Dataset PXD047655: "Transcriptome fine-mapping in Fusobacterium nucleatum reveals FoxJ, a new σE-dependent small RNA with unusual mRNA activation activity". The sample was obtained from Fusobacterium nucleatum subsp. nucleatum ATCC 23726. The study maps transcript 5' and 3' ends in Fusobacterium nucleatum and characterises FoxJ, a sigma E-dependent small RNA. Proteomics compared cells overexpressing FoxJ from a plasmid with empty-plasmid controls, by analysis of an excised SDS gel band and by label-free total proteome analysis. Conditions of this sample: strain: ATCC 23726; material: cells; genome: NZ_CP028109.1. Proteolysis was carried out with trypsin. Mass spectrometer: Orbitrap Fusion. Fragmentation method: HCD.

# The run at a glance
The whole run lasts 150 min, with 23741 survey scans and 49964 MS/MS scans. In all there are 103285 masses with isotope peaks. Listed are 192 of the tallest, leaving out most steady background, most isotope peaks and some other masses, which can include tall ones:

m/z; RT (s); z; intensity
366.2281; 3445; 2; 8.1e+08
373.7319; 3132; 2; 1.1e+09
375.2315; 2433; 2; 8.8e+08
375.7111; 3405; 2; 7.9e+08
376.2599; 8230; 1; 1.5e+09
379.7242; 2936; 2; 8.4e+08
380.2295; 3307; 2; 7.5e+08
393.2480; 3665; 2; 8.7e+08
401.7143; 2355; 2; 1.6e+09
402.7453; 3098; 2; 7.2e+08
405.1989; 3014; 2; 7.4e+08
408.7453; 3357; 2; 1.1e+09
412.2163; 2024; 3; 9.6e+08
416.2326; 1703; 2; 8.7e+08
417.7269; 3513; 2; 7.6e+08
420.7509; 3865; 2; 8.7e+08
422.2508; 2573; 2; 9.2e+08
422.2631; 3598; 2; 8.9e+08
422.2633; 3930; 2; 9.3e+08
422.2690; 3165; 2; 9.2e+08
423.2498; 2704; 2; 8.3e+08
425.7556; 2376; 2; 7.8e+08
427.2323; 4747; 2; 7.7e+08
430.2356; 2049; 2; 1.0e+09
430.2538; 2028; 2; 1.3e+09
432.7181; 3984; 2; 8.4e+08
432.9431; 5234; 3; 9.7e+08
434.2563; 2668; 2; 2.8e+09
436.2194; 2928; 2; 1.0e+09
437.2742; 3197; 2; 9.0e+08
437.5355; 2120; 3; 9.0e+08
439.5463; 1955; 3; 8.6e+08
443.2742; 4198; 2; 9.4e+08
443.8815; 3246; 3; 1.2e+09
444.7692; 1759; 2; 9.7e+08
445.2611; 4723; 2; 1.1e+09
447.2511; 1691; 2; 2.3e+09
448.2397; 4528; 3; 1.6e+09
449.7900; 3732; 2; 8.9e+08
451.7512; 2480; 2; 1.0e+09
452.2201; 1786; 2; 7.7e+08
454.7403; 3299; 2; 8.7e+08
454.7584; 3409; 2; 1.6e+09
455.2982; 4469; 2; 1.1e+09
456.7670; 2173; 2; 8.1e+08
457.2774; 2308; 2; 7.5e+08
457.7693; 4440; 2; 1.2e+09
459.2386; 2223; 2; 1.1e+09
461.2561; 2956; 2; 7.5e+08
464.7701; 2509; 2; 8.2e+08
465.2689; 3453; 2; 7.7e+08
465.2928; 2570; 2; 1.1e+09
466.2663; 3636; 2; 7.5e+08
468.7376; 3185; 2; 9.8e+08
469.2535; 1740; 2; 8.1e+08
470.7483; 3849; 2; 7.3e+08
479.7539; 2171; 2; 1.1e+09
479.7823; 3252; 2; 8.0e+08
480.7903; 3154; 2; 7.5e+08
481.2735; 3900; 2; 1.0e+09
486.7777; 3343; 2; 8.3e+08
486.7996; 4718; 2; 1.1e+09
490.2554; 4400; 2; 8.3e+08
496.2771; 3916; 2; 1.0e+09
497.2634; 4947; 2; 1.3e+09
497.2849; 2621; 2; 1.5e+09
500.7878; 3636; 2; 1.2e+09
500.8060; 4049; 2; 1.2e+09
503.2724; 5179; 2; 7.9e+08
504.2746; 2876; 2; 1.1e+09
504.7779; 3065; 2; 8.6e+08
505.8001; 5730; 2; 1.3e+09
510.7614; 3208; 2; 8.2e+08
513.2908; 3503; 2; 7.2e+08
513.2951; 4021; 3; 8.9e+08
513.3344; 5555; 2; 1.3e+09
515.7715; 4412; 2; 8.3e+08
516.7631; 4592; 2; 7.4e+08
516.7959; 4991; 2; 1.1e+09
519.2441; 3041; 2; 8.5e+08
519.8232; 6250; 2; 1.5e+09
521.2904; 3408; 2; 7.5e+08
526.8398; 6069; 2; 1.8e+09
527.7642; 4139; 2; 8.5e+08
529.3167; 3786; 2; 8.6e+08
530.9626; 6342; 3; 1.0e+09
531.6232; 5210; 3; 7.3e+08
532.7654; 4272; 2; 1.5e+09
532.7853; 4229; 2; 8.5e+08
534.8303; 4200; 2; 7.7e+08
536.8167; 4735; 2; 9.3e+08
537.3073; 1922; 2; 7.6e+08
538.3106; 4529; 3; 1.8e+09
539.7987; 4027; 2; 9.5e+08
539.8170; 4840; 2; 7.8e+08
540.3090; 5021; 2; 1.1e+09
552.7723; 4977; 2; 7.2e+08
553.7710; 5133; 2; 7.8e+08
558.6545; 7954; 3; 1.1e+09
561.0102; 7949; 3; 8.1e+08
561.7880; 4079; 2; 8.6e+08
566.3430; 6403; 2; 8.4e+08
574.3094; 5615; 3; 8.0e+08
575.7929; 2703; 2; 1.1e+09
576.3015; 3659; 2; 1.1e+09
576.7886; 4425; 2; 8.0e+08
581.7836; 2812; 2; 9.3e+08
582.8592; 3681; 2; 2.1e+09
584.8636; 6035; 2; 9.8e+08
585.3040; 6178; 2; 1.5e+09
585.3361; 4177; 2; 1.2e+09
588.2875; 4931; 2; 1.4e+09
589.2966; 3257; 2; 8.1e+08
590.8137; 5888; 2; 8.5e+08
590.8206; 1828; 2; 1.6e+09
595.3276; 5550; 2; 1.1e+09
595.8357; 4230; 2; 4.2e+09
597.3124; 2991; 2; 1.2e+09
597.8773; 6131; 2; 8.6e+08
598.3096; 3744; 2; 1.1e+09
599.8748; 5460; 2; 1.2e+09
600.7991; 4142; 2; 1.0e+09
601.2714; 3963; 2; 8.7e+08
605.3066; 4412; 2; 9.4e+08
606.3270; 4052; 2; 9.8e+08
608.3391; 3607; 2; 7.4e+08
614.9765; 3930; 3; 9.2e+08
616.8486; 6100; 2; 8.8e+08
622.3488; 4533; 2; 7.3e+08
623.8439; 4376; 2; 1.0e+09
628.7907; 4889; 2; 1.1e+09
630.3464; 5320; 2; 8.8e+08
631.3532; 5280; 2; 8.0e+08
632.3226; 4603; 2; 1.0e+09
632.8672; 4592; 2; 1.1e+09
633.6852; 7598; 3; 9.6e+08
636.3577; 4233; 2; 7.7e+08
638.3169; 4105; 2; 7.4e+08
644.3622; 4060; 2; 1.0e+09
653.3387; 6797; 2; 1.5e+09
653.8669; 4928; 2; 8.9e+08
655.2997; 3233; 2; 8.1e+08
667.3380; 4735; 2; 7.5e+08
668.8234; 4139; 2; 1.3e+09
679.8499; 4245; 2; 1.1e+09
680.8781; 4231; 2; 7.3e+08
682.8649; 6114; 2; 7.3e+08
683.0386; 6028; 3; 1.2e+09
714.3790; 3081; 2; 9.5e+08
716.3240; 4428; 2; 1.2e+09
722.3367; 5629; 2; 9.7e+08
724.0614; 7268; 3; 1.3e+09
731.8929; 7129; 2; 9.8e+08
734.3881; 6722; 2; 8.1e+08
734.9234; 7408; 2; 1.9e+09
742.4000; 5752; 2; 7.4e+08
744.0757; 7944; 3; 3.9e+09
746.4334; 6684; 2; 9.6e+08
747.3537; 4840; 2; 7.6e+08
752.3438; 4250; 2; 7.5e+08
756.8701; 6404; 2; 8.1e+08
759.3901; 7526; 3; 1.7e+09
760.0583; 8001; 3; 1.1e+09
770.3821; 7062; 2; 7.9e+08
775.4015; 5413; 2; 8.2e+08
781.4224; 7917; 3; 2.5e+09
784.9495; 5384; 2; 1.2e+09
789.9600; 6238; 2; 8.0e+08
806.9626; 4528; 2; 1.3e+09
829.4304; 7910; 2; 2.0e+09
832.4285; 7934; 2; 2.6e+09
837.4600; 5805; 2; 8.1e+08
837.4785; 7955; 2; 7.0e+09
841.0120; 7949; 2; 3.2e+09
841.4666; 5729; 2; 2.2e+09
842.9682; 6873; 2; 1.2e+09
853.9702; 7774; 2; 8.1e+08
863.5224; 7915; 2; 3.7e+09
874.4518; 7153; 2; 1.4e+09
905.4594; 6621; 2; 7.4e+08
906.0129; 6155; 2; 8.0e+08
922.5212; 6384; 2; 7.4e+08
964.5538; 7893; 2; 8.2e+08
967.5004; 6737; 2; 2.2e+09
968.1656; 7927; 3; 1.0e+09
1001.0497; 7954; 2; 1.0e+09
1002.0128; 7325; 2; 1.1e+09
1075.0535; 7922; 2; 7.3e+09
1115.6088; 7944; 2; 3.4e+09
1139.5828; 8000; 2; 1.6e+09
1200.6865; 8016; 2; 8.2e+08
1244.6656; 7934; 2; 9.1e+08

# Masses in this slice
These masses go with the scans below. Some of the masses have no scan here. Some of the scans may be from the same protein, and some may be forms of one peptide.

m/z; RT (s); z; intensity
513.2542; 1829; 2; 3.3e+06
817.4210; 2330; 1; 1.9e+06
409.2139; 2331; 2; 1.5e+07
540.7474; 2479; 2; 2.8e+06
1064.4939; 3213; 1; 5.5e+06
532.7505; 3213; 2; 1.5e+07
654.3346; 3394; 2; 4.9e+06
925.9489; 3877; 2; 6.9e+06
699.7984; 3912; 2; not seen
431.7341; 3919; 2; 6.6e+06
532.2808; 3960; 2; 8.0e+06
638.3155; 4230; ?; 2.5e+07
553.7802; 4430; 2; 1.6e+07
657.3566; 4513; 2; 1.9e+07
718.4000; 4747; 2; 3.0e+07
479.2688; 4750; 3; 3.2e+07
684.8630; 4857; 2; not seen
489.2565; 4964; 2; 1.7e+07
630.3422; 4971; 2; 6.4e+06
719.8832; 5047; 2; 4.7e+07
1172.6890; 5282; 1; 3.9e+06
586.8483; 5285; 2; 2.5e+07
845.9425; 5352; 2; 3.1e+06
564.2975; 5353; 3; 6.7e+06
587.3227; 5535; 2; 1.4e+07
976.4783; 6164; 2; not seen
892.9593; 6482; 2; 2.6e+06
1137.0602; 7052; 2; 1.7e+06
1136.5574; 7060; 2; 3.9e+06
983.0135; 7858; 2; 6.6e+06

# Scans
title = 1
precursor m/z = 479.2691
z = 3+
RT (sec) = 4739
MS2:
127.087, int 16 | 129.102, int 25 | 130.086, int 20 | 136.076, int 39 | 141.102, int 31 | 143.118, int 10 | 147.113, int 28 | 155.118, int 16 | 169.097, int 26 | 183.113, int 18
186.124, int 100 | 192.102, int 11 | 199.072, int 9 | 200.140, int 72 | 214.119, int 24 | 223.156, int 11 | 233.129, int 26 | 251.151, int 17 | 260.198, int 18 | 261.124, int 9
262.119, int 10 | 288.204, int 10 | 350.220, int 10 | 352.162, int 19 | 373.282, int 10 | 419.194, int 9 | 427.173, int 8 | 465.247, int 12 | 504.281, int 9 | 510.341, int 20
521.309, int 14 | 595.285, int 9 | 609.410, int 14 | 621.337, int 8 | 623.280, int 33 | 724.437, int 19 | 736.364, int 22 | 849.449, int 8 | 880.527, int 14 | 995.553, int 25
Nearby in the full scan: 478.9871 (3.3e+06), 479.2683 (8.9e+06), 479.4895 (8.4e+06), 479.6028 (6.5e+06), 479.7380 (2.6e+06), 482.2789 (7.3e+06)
ID: NVNIDGVDVHILK (prob. 99%)
From: Glycosyltransferase WbuB (DNF10_05685, A0A323TVI8)
Peak assignments: 186.12 [a2], 147.11 [y1], 129.10 [y1-H2O], 995.55 [y9], 214.12 [b2], 510.34 [y4], 130.09 [y1-NH3], 724.44 [y6], 352.16 [internal DVH], 260.20 [y2], 609.41 [y5], 880.53 [y8], 465.25 [internal DVHI], 350.22 [internal VHI], 373.28 [y3], 595.29 [b6-H2O]

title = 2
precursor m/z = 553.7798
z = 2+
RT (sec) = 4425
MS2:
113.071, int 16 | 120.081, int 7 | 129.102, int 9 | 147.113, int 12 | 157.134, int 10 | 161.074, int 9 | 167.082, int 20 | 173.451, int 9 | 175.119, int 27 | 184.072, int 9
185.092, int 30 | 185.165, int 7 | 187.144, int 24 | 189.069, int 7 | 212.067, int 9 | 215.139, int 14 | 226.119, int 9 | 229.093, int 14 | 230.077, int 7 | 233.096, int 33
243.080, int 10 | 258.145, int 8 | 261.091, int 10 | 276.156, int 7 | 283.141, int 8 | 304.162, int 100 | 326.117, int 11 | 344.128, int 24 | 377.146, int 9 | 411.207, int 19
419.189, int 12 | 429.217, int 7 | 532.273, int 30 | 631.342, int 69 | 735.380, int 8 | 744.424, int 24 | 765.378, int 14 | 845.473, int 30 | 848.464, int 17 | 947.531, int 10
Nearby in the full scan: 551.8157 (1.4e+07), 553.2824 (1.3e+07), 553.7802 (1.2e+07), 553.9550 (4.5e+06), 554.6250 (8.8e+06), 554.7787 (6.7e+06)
ID: NNIDNFLEK (prob. 90%)
From: Endonuclease GajA/Old nuclease/RecF-like AAA domain-containing protein (HMPREF0397_1965, D5RFI0)
Peak assignments: 765.38 [y6], 229.09 [b2], 147.11 [y1], 212.07 [b2-NH3], 129.10 [y1-H2O], 258.15 [y2-H2O], 120.08 [F immonium], 276.16 [y2]
Further peaks fit a co-eluting peptide: EMTIVLDER, 2+, precursor 553.28. Ions: 175.12 [y1], 261.09 [b2], 304.16 [y2], 419.19 [y3], 532.27 [y4], 631.34 [y5], 744.42 [y6], 845.47 [y7]

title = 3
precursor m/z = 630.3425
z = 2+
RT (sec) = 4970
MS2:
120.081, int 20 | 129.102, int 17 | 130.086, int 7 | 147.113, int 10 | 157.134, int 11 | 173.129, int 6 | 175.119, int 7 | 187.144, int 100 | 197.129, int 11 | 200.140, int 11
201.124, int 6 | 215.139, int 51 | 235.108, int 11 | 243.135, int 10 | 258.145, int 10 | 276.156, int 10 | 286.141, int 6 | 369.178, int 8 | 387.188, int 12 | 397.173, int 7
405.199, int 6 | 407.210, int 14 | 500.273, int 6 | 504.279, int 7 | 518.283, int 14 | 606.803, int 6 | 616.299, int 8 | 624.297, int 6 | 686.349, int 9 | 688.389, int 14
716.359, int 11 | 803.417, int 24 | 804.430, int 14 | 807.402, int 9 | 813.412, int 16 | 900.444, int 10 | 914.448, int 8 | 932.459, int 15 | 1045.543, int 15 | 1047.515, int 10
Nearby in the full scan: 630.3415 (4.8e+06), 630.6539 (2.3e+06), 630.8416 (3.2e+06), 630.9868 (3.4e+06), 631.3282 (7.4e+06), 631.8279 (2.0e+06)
ID: TLLEN(+0.98)GILEEK (prob. 99%)
From: Endonuclease GajA/Old nuclease/RecF-like AAA domain-containing protein (HMPREF0397_1965, D5RFI0)
Peak assignments: 187.14 [a2], 215.14 [b2], 803.42 [y7], 129.10 [y1-H2O], 1045.54 [y9], 932.46 [y8], 518.28 [y4], 688.39 [y6], 387.19 [y3-H2O], 197.13 [b2-H2O], 147.11 [y1], 243.14 [internal LE], 276.16 [y2], 258.15 [y2-H2O], 914.45 [y8-H2O], 130.09 [y1-NH3], 286.14 [internal N(+0.98)GI], 405.20 [y3], 500.27 [y4-H2O]

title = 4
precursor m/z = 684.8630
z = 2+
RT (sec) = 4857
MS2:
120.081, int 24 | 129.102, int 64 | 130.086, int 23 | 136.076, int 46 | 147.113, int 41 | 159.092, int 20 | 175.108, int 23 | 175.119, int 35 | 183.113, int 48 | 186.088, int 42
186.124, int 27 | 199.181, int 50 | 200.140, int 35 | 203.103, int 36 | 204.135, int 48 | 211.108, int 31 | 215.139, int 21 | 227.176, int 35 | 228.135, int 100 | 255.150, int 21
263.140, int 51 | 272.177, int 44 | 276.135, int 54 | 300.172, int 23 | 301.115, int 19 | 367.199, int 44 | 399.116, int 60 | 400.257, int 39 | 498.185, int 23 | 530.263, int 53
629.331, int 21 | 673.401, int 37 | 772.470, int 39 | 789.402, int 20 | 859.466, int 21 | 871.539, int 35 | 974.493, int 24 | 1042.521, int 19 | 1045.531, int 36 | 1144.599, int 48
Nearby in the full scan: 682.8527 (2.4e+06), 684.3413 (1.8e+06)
ID: LNVNADIVYYGK (prob. 99%)
From: TonB-dependent receptor (HMPREF0397_1561, D5REC6)
Peak assignments: 228.14 [b2], 129.10 [y1-H2O], 530.26 [y4], 204.14 [y2], 136.08 [Y immonium], 367.20 [y3], 147.11 [y1], 200.14 [a2], 211.11 [b2-NH3], 186.12 [y2-H2O], 130.09 [y1-NH3], 629.33 [y5], 1042.52 [y9], 301.12 [internal NAD]

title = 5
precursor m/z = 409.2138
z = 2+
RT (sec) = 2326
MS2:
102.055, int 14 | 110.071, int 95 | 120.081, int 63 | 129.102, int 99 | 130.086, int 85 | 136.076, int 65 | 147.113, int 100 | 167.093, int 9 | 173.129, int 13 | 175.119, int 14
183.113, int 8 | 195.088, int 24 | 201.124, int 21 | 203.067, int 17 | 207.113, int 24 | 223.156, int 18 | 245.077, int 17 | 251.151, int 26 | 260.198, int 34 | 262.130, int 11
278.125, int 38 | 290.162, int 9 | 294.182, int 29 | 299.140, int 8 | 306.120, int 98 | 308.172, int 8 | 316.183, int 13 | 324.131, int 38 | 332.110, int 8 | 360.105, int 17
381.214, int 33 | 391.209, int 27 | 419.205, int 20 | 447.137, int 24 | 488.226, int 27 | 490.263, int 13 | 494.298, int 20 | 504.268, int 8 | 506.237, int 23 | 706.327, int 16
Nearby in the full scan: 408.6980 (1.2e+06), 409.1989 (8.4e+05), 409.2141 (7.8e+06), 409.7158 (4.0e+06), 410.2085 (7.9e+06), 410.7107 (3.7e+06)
ID: EGHLSFK (prob. 99%)
From: Endonuclease GajA/Old nuclease/RecF-like AAA domain-containing protein (HMPREF0397_1965, D5RFI0)
Peak assignments: 147.11 [y1], 129.10 [y1-H2O], 306.12 [b3-H2O], 110.07 [H immonium], 130.09 [y1-NH3], 120.08 [F immonium], 324.13 [b3], 381.21 [y3], 294.18 [y2], 251.15 [internal HL], 195.09 [internal GH], 506.24 [b5-H2O], 201.12 [internal LS], 494.30 [y4], 419.21 [b4-H2O], 223.16 [internal HL-CO], 102.06 [a1], 316.18 [y5++], 173.13 [internal LS-CO], 167.09 [internal GH-CO], 183.11 [internal LS-H2O], 308.17 [internal GHL]

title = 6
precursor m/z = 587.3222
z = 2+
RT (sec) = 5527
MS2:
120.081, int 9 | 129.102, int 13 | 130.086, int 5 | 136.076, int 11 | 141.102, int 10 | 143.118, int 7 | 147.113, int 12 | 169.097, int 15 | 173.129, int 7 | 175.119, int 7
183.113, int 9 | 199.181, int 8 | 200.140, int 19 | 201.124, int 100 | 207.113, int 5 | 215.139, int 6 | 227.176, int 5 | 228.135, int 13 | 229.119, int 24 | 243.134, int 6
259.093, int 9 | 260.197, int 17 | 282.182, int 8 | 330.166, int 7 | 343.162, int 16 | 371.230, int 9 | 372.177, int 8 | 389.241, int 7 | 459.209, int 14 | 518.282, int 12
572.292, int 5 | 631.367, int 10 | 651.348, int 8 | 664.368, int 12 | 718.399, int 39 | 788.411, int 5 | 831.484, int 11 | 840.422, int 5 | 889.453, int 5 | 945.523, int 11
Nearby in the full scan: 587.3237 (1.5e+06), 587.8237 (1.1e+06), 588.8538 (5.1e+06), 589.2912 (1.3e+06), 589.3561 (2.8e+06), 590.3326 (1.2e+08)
ID: DLNISIEELK (prob. 99%)
From: Endonuclease GajA/Old nuclease/RecF-like AAA domain-containing protein (HMPREF0397_1965, D5RFI0)
Peak assignments: 201.12 [a2], 718.40 [y6], 229.12 [b2], 200.14 [internal LN-CO], 260.20 [y2], 343.16 [b3], 459.21 [internal SIEE], 129.10 [y1-H2O], 228.14 [internal LN], 147.11 [y1], 518.28 [y4], 945.52 [y8], 831.48 [y7], 631.37 [y5], 259.09 [internal EE], 371.23 [y3-H2O], 372.18 [internal IEE], 389.24 [y3], 330.17 [internal SIE], 243.13 [internal IE], 215.14 [internal IE-CO], 130.09 [y1-NH3]

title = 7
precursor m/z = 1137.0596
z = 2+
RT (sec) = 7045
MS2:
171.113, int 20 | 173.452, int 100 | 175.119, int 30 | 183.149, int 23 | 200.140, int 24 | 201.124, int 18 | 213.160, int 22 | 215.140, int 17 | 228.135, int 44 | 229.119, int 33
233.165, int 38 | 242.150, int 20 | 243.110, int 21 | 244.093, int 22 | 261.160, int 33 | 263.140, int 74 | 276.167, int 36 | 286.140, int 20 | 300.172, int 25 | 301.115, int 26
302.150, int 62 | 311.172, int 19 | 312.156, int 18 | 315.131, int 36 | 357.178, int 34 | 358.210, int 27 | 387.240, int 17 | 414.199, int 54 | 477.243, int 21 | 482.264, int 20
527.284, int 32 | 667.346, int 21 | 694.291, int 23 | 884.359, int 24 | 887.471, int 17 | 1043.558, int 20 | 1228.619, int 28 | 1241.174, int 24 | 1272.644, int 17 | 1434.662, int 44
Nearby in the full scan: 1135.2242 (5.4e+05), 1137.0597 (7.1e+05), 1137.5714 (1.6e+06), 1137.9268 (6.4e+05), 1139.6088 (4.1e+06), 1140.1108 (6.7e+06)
ID: QN(+0.98)IGENTELLTYIDLYDTR via the M+1 peak (prob. 50%) / Q(+0.98)NIGENTELLTYIDLYDTR via the M+1 peak (prob. 5%)
From: TonB-dependent receptor (HMPREF0397_1561, D5REC6), if the peptide is right
Peak assignments (top candidate): 414.20 [b4], 276.17 [y2], 357.18 [b3], 175.12 [y1], 244.09 [b2], 667.35 [y5], 1272.64 [y10]

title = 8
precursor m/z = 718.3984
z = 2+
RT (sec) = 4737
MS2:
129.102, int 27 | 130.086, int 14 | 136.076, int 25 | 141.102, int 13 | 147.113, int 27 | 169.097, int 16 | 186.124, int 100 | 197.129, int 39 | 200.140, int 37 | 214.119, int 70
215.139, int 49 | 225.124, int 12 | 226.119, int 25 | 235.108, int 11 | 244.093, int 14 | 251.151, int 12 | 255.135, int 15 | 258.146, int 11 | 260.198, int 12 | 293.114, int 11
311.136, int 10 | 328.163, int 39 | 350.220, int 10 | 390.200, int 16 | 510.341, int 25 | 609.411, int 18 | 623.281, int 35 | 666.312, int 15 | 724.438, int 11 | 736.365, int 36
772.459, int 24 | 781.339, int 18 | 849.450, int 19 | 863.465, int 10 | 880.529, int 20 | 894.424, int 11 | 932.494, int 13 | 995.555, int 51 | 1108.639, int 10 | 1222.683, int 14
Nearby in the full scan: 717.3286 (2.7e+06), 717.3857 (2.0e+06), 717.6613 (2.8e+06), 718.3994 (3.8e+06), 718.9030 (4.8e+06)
The same neutral mass as scan 1, in a different charge state and at about the same time. Shared peaks include that scan's b2, y1, y2, y4, y5, y6, y8 and y9.
ID: NVNIDGVDVHILK (prob. 99%)
From: Glycosyltransferase WbuB (DNF10_05685, A0A323TVI8)
Peak assignments: 186.12 [a2], 214.12 [b2], 995.56 [y9], 328.16 [b3], 147.11 [y1], 129.10 [y1-H2O], 510.34 [y4], 880.53 [y8], 609.41 [y5], 130.09 [y1-NH3], 1222.68 [y11], 260.20 [y2], 251.15 [internal HI], 724.44 [y6], 311.14 [b3-NH3], 350.22 [internal VHI], 1108.64 [y10]

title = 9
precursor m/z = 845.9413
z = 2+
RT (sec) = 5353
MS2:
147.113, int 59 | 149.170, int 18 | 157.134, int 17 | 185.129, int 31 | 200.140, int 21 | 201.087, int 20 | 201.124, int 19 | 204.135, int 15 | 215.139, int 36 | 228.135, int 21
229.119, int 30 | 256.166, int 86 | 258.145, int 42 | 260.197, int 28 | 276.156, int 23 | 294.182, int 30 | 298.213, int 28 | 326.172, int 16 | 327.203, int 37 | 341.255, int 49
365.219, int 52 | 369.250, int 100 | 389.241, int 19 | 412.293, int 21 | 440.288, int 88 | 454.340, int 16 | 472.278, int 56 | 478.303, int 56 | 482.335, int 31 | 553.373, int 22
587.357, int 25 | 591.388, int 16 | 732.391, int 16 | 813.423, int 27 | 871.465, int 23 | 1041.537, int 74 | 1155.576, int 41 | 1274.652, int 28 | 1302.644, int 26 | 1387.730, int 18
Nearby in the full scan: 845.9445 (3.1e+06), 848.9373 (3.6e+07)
Compared with scan 2, the neutral mass is about 584.32 Da heavier. Recurring here: scan 2's y1 and y2. Shifted by that mass: that scan's b2 to 813.42 (b7 here).
ID: IDSIRNNIDNFLEK (prob. 99%)
From: Endonuclease GajA/Old nuclease/RecF-like AAA domain-containing protein (HMPREF0397_1965, D5RFI0)
Peak assignments: 1041.54 [b9], 147.11 [y1], 258.15 [y2-H2O], 1155.58 [b10], 229.12 [b2], 1274.65 [a11], 813.42 [b7], 1302.64 [b11], 276.16 [y2], 201.12 [a2], 389.24 [y3]

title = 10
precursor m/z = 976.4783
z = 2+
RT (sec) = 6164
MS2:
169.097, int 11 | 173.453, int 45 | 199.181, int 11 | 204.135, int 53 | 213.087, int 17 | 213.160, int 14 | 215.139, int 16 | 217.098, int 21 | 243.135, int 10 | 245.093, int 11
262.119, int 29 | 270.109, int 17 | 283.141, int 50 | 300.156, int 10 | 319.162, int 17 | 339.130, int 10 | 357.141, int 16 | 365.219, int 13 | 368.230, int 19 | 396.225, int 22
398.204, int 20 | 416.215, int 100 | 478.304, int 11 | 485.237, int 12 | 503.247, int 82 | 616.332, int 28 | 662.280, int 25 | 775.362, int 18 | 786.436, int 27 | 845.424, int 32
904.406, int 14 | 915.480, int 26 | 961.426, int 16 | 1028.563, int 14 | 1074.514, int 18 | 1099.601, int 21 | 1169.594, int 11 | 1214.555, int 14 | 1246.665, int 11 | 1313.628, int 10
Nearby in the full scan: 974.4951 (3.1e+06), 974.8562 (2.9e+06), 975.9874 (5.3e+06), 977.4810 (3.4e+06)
ID: EIPADIVYEDDDVIAFK (prob. 75%)
From: Histidine triad domain protein (CJ209_07340, A0A133NGQ5), if the peptide is right
Peak assignments: 215.14 [a2], 1214.56 [y10], 365.22 [y3], 478.30 [y4], 1313.63 [y11], 243.14 [b2]

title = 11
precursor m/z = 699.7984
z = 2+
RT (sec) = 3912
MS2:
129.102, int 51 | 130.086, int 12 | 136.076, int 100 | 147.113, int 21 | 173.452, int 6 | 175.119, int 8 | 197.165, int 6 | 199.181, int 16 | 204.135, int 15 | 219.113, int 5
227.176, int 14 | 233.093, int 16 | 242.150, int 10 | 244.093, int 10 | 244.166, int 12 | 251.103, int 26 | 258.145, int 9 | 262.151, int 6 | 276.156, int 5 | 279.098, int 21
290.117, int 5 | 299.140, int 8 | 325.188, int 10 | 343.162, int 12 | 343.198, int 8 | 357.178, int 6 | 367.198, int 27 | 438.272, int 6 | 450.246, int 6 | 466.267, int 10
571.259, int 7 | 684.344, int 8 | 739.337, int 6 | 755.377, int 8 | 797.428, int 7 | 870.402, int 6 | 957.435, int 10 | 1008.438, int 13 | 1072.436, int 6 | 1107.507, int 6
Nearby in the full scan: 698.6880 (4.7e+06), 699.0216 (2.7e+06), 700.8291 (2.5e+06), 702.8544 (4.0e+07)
ID: YDYSDTGMVYGK (prob. 99%)
From: TonB-dependent receptor (HMPREF0397_1561, D5REC6)
Peak assignments: 136.08 [Y immonium], 129.10 [y1-H2O], 367.20 [y3], 251.10 [a2], 147.11 [y1], 279.10 [b2], 204.14 [y2], 130.09 [y1-NH3], 957.44 [y9], 466.27 [y4], 755.38 [y7], 870.40 [y8], 290.12 [internal TGM]

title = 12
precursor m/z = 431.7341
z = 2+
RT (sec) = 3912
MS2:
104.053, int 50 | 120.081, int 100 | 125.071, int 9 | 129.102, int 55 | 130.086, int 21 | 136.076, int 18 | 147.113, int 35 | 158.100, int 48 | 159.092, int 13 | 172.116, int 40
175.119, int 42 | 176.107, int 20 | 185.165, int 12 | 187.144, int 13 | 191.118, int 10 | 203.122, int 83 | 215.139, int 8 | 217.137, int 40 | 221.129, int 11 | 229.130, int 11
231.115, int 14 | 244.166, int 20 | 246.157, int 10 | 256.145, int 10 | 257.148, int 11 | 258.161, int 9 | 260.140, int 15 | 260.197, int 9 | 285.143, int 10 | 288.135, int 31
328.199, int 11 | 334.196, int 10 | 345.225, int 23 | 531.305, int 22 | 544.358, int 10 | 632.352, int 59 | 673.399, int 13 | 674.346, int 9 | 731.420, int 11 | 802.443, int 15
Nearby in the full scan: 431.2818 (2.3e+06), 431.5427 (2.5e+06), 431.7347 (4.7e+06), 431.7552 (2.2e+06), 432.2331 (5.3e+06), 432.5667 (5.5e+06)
ID: MVTWVAR (prob. 99%)
From: TonB-dependent receptor (HMPREF0397_1561, D5REC6)
Peak assignments: 203.12 [a2], 632.35 [y5], 104.05 [M immonium], 175.12 [y1], 345.23 [y3], 531.31 [y4], 231.12 [b2], 159.09 [W immonium], 328.20 [y3-NH3], 229.13 [y2-NH3], 731.42 [y6], 246.16 [y2]

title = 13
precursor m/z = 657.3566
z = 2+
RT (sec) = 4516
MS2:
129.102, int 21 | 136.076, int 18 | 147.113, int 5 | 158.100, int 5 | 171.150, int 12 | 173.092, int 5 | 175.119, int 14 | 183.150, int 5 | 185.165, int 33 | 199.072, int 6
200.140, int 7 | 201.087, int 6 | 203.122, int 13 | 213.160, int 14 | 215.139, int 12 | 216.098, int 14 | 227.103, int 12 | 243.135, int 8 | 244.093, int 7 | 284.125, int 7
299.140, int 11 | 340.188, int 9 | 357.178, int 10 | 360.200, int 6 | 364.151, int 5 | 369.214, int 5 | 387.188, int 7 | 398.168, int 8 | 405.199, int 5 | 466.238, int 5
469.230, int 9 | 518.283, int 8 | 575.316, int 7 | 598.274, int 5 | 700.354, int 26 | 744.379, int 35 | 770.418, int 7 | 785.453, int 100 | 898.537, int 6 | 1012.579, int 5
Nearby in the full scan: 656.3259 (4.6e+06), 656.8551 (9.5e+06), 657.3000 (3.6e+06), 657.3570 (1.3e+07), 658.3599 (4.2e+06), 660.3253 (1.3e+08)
ID: EATNIPISAIER (prob. 99%)
From: TonB-dependent receptor (HMPREF0397_1561, D5REC6)
Peak assignments: 785.45 [y7], 175.12 [y1], 398.17 [b4-H2O], 575.32 [y5], 284.13 [b3-H2O], 898.54 [y8], 201.09 [b2], 369.21 [internal PISA], 173.09 [a2], 1012.58 [y9]

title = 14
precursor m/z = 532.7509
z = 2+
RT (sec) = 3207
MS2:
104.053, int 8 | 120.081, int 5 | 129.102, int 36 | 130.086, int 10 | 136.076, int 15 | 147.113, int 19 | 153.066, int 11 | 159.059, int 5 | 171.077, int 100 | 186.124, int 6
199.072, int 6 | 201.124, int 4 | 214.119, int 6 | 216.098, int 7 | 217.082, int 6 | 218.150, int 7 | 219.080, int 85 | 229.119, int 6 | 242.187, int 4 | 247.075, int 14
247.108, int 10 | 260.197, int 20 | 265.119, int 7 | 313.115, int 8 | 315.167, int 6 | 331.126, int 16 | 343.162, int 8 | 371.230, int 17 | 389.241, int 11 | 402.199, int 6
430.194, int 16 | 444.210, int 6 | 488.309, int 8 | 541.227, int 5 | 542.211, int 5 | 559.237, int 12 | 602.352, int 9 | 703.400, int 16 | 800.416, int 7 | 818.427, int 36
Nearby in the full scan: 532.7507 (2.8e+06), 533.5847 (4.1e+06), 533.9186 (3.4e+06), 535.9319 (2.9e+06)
ID: DMDTNVEIK (prob. 99%)
From: Endonuclease GajA/Old nuclease/RecF-like AAA domain-containing protein (HMPREF0397_1965, D5RFI0)
Peak assignments: 219.08 [a2], 129.10 [y1-H2O], 818.43 [y7], 260.20 [y2], 147.11 [y1], 371.23 [y3-H2O], 703.40 [y6], 430.19 [internal DTNV], 331.13 [internal DTN], 247.08 [b2], 389.24 [y3], 130.09 [y1-NH3], 602.35 [y5], 104.05 [M immonium], 343.16 [internal NVE], 313.12 [internal DTN-H2O], 488.31 [y4], 216.10 [internal TN], 800.42 [y7-H2O], 217.08 [internal DT], 444.21 [internal TNVE], 199.07 [internal DT-H2O], 229.12 [internal VE], 214.12 [internal NV], 186.12 [internal NV-CO], 315.17 [internal TNV], 201.12 [internal VE-CO], 242.19 [y2-H2O]

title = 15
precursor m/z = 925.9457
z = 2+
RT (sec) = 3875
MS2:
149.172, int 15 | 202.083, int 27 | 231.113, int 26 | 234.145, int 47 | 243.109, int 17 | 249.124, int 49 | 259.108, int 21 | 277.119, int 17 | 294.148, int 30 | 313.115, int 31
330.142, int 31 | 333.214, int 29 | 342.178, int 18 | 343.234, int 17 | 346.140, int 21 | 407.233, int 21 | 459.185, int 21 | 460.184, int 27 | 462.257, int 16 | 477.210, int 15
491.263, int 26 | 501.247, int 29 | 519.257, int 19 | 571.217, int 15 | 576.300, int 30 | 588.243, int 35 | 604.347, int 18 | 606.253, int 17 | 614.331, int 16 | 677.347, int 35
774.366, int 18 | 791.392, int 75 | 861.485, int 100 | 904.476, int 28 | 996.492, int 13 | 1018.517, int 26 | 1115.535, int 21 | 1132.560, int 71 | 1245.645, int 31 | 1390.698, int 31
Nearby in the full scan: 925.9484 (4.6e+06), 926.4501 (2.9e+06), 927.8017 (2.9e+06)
ID: EFSNQINNINTNEVSK (prob. 99%)
From: Endonuclease GajA/Old nuclease/RecF-like AAA domain-containing protein (HMPREF0397_1965, D5RFI0)
Peak assignments: 791.39 [y7], 1132.56 [y10], 249.12 [a2], 234.15 [y2], 588.24 [b5-H2O], 677.35 [y6], 330.14 [internal SNQ], 1245.65 [y11], 576.30 [y5], 501.25 [y9-NH3++], 333.21 [y3], 904.48 [y8], 202.08 [internal SN], 460.18 [b4-H2O], 1018.52 [y9], 459.19 [internal NTNE], 346.14 [b3-H2O], 1115.54 [y10-NH3], 259.11 [b2-H2O], 342.18 [internal INN], 774.37 [y7-NH3], 243.11 [internal NQ], 606.25 [b5], 277.12 [b2], 462.26 [y4], 477.21 [internal FSNQ]

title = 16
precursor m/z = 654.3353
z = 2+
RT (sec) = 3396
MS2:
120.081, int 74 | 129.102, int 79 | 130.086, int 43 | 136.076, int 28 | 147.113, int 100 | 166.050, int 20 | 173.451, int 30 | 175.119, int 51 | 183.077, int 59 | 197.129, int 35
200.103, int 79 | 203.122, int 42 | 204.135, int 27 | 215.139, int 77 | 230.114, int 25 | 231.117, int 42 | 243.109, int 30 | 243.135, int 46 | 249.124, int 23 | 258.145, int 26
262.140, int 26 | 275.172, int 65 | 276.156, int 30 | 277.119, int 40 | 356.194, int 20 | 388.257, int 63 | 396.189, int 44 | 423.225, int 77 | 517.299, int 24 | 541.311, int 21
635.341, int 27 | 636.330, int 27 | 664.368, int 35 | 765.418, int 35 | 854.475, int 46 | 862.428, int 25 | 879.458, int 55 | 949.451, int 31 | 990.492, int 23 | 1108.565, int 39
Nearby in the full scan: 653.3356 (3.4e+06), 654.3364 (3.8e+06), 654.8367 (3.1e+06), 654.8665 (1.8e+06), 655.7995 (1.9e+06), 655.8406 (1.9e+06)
ID: AQTQNTFEIGAK (prob. 99%)
From: TonB-dependent receptor (HMPREF0397_1561, D5REC6)
Peak assignments: 147.11 [y1], 200.10 [b2], 129.10 [y1-H2O], 215.14 [internal EI-CO], 120.08 [F immonium], 275.17 [y3], 388.26 [y4], 183.08 [b2-NH3], 879.46 [y8], 243.14 [internal EI], 130.09 [y1-NH3], 277.12 [internal FE], 1108.57 [y10], 765.42 [y7], 664.37 [y6], 243.11 [internal QN], 258.15 [y3-NH3], 230.11 [internal QT], 862.43 [y8-NH3], 517.30 [y5], 249.12 [internal TF], 990.49 [y9-NH3]

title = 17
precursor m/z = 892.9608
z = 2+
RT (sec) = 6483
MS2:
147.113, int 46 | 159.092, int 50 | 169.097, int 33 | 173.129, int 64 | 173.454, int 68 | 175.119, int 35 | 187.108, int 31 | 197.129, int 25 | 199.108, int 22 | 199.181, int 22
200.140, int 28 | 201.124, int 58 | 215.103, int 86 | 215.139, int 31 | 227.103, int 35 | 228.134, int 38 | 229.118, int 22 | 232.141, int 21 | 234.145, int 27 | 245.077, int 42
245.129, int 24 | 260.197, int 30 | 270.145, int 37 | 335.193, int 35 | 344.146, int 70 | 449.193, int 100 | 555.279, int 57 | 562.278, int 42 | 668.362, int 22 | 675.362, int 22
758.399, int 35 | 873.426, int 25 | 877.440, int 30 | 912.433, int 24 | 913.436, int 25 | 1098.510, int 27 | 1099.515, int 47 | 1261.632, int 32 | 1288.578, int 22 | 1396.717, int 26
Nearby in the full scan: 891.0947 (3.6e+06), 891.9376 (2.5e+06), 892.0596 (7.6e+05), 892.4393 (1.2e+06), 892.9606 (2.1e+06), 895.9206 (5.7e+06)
ID: SLSTPFFKLEDMELK (prob. 90%)
From: Endonuclease GajA/Old nuclease/RecF-like AAA domain-containing protein (HMPREF0397_1965, D5RFI0)
Peak assignments: 173.13 [a2], 201.12 [b2], 147.11 [y1], 270.15 [b3-H2O], 877.44 [y7], 260.20 [y2], 1396.72 [y11]

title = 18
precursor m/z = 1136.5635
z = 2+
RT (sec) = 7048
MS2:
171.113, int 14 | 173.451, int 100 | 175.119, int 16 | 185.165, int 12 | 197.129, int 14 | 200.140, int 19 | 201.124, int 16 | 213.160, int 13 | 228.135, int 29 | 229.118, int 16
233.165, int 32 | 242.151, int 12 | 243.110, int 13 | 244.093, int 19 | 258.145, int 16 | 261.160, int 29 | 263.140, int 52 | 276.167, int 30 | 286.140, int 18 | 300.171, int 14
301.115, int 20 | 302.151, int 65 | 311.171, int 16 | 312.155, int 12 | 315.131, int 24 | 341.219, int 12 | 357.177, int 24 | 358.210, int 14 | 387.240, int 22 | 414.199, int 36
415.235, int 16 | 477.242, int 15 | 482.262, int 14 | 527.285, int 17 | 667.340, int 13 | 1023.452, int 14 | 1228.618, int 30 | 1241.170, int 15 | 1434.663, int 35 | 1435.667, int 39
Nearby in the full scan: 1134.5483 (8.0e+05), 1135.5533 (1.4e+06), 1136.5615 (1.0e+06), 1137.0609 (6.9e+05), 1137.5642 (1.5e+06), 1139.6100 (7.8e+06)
ID: QNIGENTELLTYIDLYDTR via the M+1 peak (prob. 20%) / QN(+0.98)IGENTELLTYIDLYDTR (prob. 15%)
Either deamidation, or the instrument picked a heavier isotope.
From: TonB-dependent receptor (HMPREF0397_1561, D5REC6), if the peptide is right
Peak assignments (top candidate): 276.17 [y2], 175.12 [y1], 667.34 [y5], 243.11 [b2]

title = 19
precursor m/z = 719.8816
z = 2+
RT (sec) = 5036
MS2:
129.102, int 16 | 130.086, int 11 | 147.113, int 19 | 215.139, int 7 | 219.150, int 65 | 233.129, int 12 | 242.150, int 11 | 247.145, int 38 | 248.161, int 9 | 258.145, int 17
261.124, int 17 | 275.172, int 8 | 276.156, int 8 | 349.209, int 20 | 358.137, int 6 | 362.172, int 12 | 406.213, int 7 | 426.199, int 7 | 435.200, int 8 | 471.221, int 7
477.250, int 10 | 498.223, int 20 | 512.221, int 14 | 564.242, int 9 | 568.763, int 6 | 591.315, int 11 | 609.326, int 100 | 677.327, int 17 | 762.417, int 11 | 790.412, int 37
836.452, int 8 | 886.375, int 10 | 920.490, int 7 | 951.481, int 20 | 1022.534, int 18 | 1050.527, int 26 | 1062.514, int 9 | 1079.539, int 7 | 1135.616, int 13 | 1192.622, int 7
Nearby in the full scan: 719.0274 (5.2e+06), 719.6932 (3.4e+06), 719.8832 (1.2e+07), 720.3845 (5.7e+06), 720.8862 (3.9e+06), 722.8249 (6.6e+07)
ID: FVLQDNIPYTTK (prob. 99%)
From: DHHA1 domain protein (HMPREF0397_0090, D5RA55)
Peak assignments: 609.33 [y5], 219.15 [a2], 247.15 [b2], 951.48 [y8], 349.21 [y3], 147.11 [y1], 261.12 [internal PY], 129.10 [y1-H2O], 362.17 [internal PYT], 233.13 [internal PY-CO], 242.15 [internal LQ], 130.09 [y1-NH3], 591.32 [y5-H2O], 248.16 [y2], 1062.51 [y9-NH3], 836.45 [y7], 1192.62 [y10], 1079.54 [y9], 471.22 [internal LQDN], 358.14 [internal QDN]
Further peaks fit a co-eluting peptide: SGLSDHTMGHLVATTAVAMGAK, 3+, precursor 719.03. Ions: 258.15 [b3], 275.17 [y3], 406.21 [y4], 477.25 [y5], 886.38 [b9], 920.49 [y10]

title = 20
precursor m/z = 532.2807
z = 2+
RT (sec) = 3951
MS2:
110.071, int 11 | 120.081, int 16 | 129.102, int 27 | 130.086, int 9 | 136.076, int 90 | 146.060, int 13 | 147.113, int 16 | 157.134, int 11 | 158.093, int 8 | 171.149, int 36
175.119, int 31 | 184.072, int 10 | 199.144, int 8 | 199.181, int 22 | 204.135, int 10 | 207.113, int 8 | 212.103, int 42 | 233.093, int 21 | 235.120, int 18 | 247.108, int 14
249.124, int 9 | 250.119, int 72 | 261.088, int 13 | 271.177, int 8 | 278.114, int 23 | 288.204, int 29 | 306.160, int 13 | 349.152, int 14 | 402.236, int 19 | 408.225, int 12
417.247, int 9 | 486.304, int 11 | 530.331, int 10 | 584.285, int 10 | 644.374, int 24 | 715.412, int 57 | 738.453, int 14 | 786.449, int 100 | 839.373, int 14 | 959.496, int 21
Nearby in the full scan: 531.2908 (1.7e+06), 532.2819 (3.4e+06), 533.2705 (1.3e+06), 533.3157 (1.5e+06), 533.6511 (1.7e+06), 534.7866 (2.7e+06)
ID: NYAANLELR (prob. 99%)
From: TonB-dependent receptor (HMPREF0397_1561, D5REC6)
Peak assignments: 786.45 [y7], 136.08 [Y immonium], 250.12 [a2], 715.41 [y6], 175.12 [y1], 288.20 [y2], 644.37 [y5], 278.11 [b2], 349.15 [b3], 261.09 [b2-NH3], 530.33 [y4], 417.25 [y3], 271.18 [y2-NH3], 158.09 [y1-NH3]

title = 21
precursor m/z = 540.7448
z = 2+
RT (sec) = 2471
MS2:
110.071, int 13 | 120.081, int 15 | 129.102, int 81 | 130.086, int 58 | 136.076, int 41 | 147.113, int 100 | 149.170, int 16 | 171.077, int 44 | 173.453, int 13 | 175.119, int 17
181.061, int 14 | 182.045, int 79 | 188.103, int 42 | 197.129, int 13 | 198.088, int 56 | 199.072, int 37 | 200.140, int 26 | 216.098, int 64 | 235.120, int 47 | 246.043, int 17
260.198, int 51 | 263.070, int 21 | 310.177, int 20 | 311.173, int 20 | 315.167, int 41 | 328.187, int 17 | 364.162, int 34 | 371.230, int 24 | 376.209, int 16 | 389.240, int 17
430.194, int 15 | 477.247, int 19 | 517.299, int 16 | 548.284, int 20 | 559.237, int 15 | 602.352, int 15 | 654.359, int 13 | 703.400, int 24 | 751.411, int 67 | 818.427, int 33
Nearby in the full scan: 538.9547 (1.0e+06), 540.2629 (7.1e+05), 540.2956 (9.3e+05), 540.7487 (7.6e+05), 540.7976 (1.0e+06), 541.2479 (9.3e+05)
Relative to scan 14, the neutral mass is about 15.99 Da heavier. Shared peaks include that scan's y1, y2, y3, y5, y6 and y7. Moved by the same mass: scan 14's b2 to 263.07.
ID: DM(+15.99)DTNVEIK (prob. 90%)
From: Endonuclease GajA/Old nuclease/RecF-like AAA domain-containing protein (HMPREF0397_1965, D5RFI0)
Peak assignments: 147.11 [y1], 129.10 [y1-H2O], 130.09 [y1-NH3], 260.20 [y2], 315.17 [internal TNV], 199.07 [b2-CH4SO], 818.43 [y7], 371.23 [y3-H2O], 703.40 [y6], 263.07 [b2], 389.24 [y3], 430.19 [internal DTNV], 602.35 [y5]

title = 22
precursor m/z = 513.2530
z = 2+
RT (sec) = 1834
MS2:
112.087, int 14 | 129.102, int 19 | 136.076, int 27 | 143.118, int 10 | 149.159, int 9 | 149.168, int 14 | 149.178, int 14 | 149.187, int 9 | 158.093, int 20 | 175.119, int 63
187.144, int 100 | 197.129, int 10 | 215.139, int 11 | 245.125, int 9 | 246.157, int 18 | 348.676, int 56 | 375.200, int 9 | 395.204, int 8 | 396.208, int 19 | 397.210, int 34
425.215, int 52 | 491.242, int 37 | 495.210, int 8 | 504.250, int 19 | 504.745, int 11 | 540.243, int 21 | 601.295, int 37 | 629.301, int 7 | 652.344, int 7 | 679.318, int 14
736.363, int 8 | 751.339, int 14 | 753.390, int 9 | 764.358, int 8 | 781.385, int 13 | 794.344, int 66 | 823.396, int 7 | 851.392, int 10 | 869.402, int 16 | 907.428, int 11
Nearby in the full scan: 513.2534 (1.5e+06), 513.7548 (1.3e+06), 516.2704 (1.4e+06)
ID: TLDRDYSR (prob. 99%)
From: TonB-dependent receptor (HMPREF0397_1561, D5REC6)
Peak assignments: 187.14 [a2], 794.34 [y6-NH3], 175.12 [y1], 348.68 [y5++], 425.22 [y3], 601.30 [b5], 136.08 [Y immonium], 540.24 [y4], 158.09 [y1-NH3], 504.25 [parent-H2O++], 112.09 [R-NH3 immonium], 679.32 [y5-NH3], 504.75 [parent-NH3++], 907.43 [y7-NH3], 215.14 [b2], 851.39 [b7], 197.13 [b2-H2O], 245.13 [y2-NH3], 736.36 [a6], 764.36 [b6], 823.40 [a7]

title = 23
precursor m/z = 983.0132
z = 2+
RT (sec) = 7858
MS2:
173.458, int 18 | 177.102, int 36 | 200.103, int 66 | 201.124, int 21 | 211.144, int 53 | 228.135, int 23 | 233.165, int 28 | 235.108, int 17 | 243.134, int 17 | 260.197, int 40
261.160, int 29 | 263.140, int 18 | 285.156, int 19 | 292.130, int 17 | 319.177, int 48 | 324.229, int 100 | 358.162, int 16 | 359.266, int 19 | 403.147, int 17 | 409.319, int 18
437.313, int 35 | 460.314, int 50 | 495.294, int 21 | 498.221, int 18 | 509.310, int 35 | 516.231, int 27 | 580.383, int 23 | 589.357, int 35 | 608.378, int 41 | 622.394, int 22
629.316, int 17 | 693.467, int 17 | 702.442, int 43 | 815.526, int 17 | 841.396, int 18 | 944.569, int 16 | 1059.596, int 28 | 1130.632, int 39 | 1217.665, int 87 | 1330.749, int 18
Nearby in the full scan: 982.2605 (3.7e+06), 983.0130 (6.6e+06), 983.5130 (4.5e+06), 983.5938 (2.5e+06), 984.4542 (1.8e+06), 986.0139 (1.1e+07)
ID: AAGFSSNLSADEILETVLK (prob. 99%)
From: DHHA1 domain protein (HMPREF0397_0090, D5RA55)
Peak assignments: 1217.67 [y11], 200.10 [b3], 460.31 [y4], 702.44 [y6], 260.20 [y2], 1130.63 [y10], 589.36 [y5], 1059.60 [y9], 359.27 [y3], 1330.75 [y12], 292.13 [internal GFS], 403.15 [internal SADE], 815.53 [y7], 358.16 [internal DEI], 944.57 [y8]

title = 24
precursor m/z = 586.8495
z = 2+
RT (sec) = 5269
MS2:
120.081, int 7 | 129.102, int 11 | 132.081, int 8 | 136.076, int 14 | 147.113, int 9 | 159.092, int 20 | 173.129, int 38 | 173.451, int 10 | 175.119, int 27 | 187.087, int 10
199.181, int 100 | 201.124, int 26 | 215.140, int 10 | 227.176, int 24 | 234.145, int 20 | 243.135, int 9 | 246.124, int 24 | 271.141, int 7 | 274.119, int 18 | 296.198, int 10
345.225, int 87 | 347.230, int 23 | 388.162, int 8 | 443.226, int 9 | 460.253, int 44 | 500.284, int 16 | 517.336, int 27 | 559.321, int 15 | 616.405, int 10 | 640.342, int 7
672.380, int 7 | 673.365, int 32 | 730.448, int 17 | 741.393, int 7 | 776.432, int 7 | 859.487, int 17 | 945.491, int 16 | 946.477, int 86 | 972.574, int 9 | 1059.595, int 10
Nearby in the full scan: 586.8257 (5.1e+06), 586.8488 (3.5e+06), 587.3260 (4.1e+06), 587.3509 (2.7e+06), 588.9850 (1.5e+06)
ID: LSIENVGILSK (prob. 99%)
From: Endonuclease GajA/Old nuclease/RecF-like AAA domain-containing protein (HMPREF0397_1965, D5RFI0)
Peak assignments: 173.13 [a2], 517.34 [y5], 201.12 [b2], 347.23 [y3], 234.15 [y2], 730.45 [y7], 859.49 [y8], 129.10 [y1-H2O], 616.41 [y6], 296.20 [b3-H2O], 147.11 [y1], 972.57 [y9], 271.14 [internal NVG]
Further peaks fit a co-eluting peptide: LISWNVNGIR, 2+, precursor 586.33. Ions: 175.12 [y1], 227.18 [b2], 345.23 [y3], 500.28 [b4], 672.38 [y6], 945.49 [y8]

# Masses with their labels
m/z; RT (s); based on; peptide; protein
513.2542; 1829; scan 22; TLDRDYSR; TonB-dependent receptor (D5REC6)
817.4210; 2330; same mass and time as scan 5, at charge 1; EGHLSFK; Endonuclease GajA/Old nuclease/RecF-like AAA domain-containing protein (D5RFI0)
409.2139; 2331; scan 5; EGHLSFK; Endonuclease GajA/Old nuclease/RecF-like AAA domain-containing protein (D5RFI0)
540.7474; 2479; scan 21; DM(+15.99)DTNVEIK; Endonuclease GajA/Old nuclease/RecF-like AAA domain-containing protein (D5RFI0)
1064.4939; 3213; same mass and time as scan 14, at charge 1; DMDTNVEIK; Endonuclease GajA/Old nuclease/RecF-like AAA domain-containing protein (D5RFI0)
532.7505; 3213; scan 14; DMDTNVEIK; Endonuclease GajA/Old nuclease/RecF-like AAA domain-containing protein (D5RFI0)
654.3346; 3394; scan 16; AQTQNTFEIGAK; TonB-dependent receptor (D5REC6)
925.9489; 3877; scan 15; EFSNQINNINTNEVSK; Endonuclease GajA/Old nuclease/RecF-like AAA domain-containing protein (D5RFI0)
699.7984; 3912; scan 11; YDYSDTGMVYGK; TonB-dependent receptor (D5REC6)
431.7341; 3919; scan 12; MVTWVAR; TonB-dependent receptor (D5REC6)
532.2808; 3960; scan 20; NYAANLELR; TonB-dependent receptor (D5REC6)
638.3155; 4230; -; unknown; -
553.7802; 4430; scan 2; NNIDNFLEK; Endonuclease GajA/Old nuclease/RecF-like AAA domain-containing protein (D5RFI0)
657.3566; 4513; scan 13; EATNIPISAIER; TonB-dependent receptor (D5REC6)
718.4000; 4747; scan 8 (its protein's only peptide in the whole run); NVNIDGVDVHILK; Glycosyltransferase WbuB (A0A323TVI8) (rests on one peptide)
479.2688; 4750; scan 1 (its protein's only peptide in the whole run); NVNIDGVDVHILK; Glycosyltransferase WbuB (A0A323TVI8) (rests on one peptide)
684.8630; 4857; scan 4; LNVNADIVYYGK; TonB-dependent receptor (D5REC6)
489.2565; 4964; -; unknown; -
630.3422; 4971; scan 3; TLLEN(+0.98)GILEEK; Endonuclease GajA/Old nuclease/RecF-like AAA domain-containing protein (D5RFI0)
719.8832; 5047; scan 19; FVLQDNIPYTTK; DHHA1 domain protein (D5RA55)
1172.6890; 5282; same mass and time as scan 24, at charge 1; LSIENVGILSK; Endonuclease GajA/Old nuclease/RecF-like AAA domain-containing protein (D5RFI0)
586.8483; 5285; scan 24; LSIENVGILSK; Endonuclease GajA/Old nuclease/RecF-like AAA domain-containing protein (D5RFI0)
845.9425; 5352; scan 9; IDSIRNNIDNFLEK; Endonuclease GajA/Old nuclease/RecF-like AAA domain-containing protein (D5RFI0)
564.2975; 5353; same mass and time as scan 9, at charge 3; IDSIRNNIDNFLEK; Endonuclease GajA/Old nuclease/RecF-like AAA domain-containing protein (D5RFI0)
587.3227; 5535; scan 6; DLNISIEELK; Endonuclease GajA/Old nuclease/RecF-like AAA domain-containing protein (D5RFI0)
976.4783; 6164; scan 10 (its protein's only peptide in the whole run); EIPADIVYEDDDVIAFK (uncertain); Histidine triad domain protein (A0A133NGQ5), if the peptide is right (rests on one peptide)
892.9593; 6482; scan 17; SLSTPFFKLEDMELK; Endonuclease GajA/Old nuclease/RecF-like AAA domain-containing protein (D5RFI0)
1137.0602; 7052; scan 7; QN(+0.98)IGENTELLTYIDLYDTR via the M+1 peak (only a guess); TonB-dependent receptor (D5REC6), if the peptide is right
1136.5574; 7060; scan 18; QNIGENTELLTYIDLYDTR via the M+1 peak (only a guess); TonB-dependent receptor (D5REC6), if the peptide is right
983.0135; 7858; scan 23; AAGFSSNLSADEILETVLK; DHHA1 domain protein (D5RA55)

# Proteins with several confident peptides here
- Scans 2, 3, 5, 6, 9, 14, 15, 17, 21 and 24: 9 peptides of Endonuclease GajA/Old nuclease/RecF-like AAA domain-containing protein (HMPREF0397_1965, D5RFI0). These scans cover residues 3-13, 58-71, 135-144, 170-185, 192-207, 329-339 and 427-441 of its 449 residues.
- Scans 4, 11, 12, 13, 16, 20 and 22: 7 peptides of TonB-dependent receptor (HMPREF0397_1561, D5REC6). These scans cover residues 111-122, 258-264, 304-311, 409-429, 453-464 and 573-584 of its 660 residues. Scans 7 and 18 may belong here too.
- Scans 19 and 23: 2 peptides of DHHA1 domain protein (HMPREF0397_0090, D5RA55). These scans cover residues 55-66 and 301-319 of its 321 residues.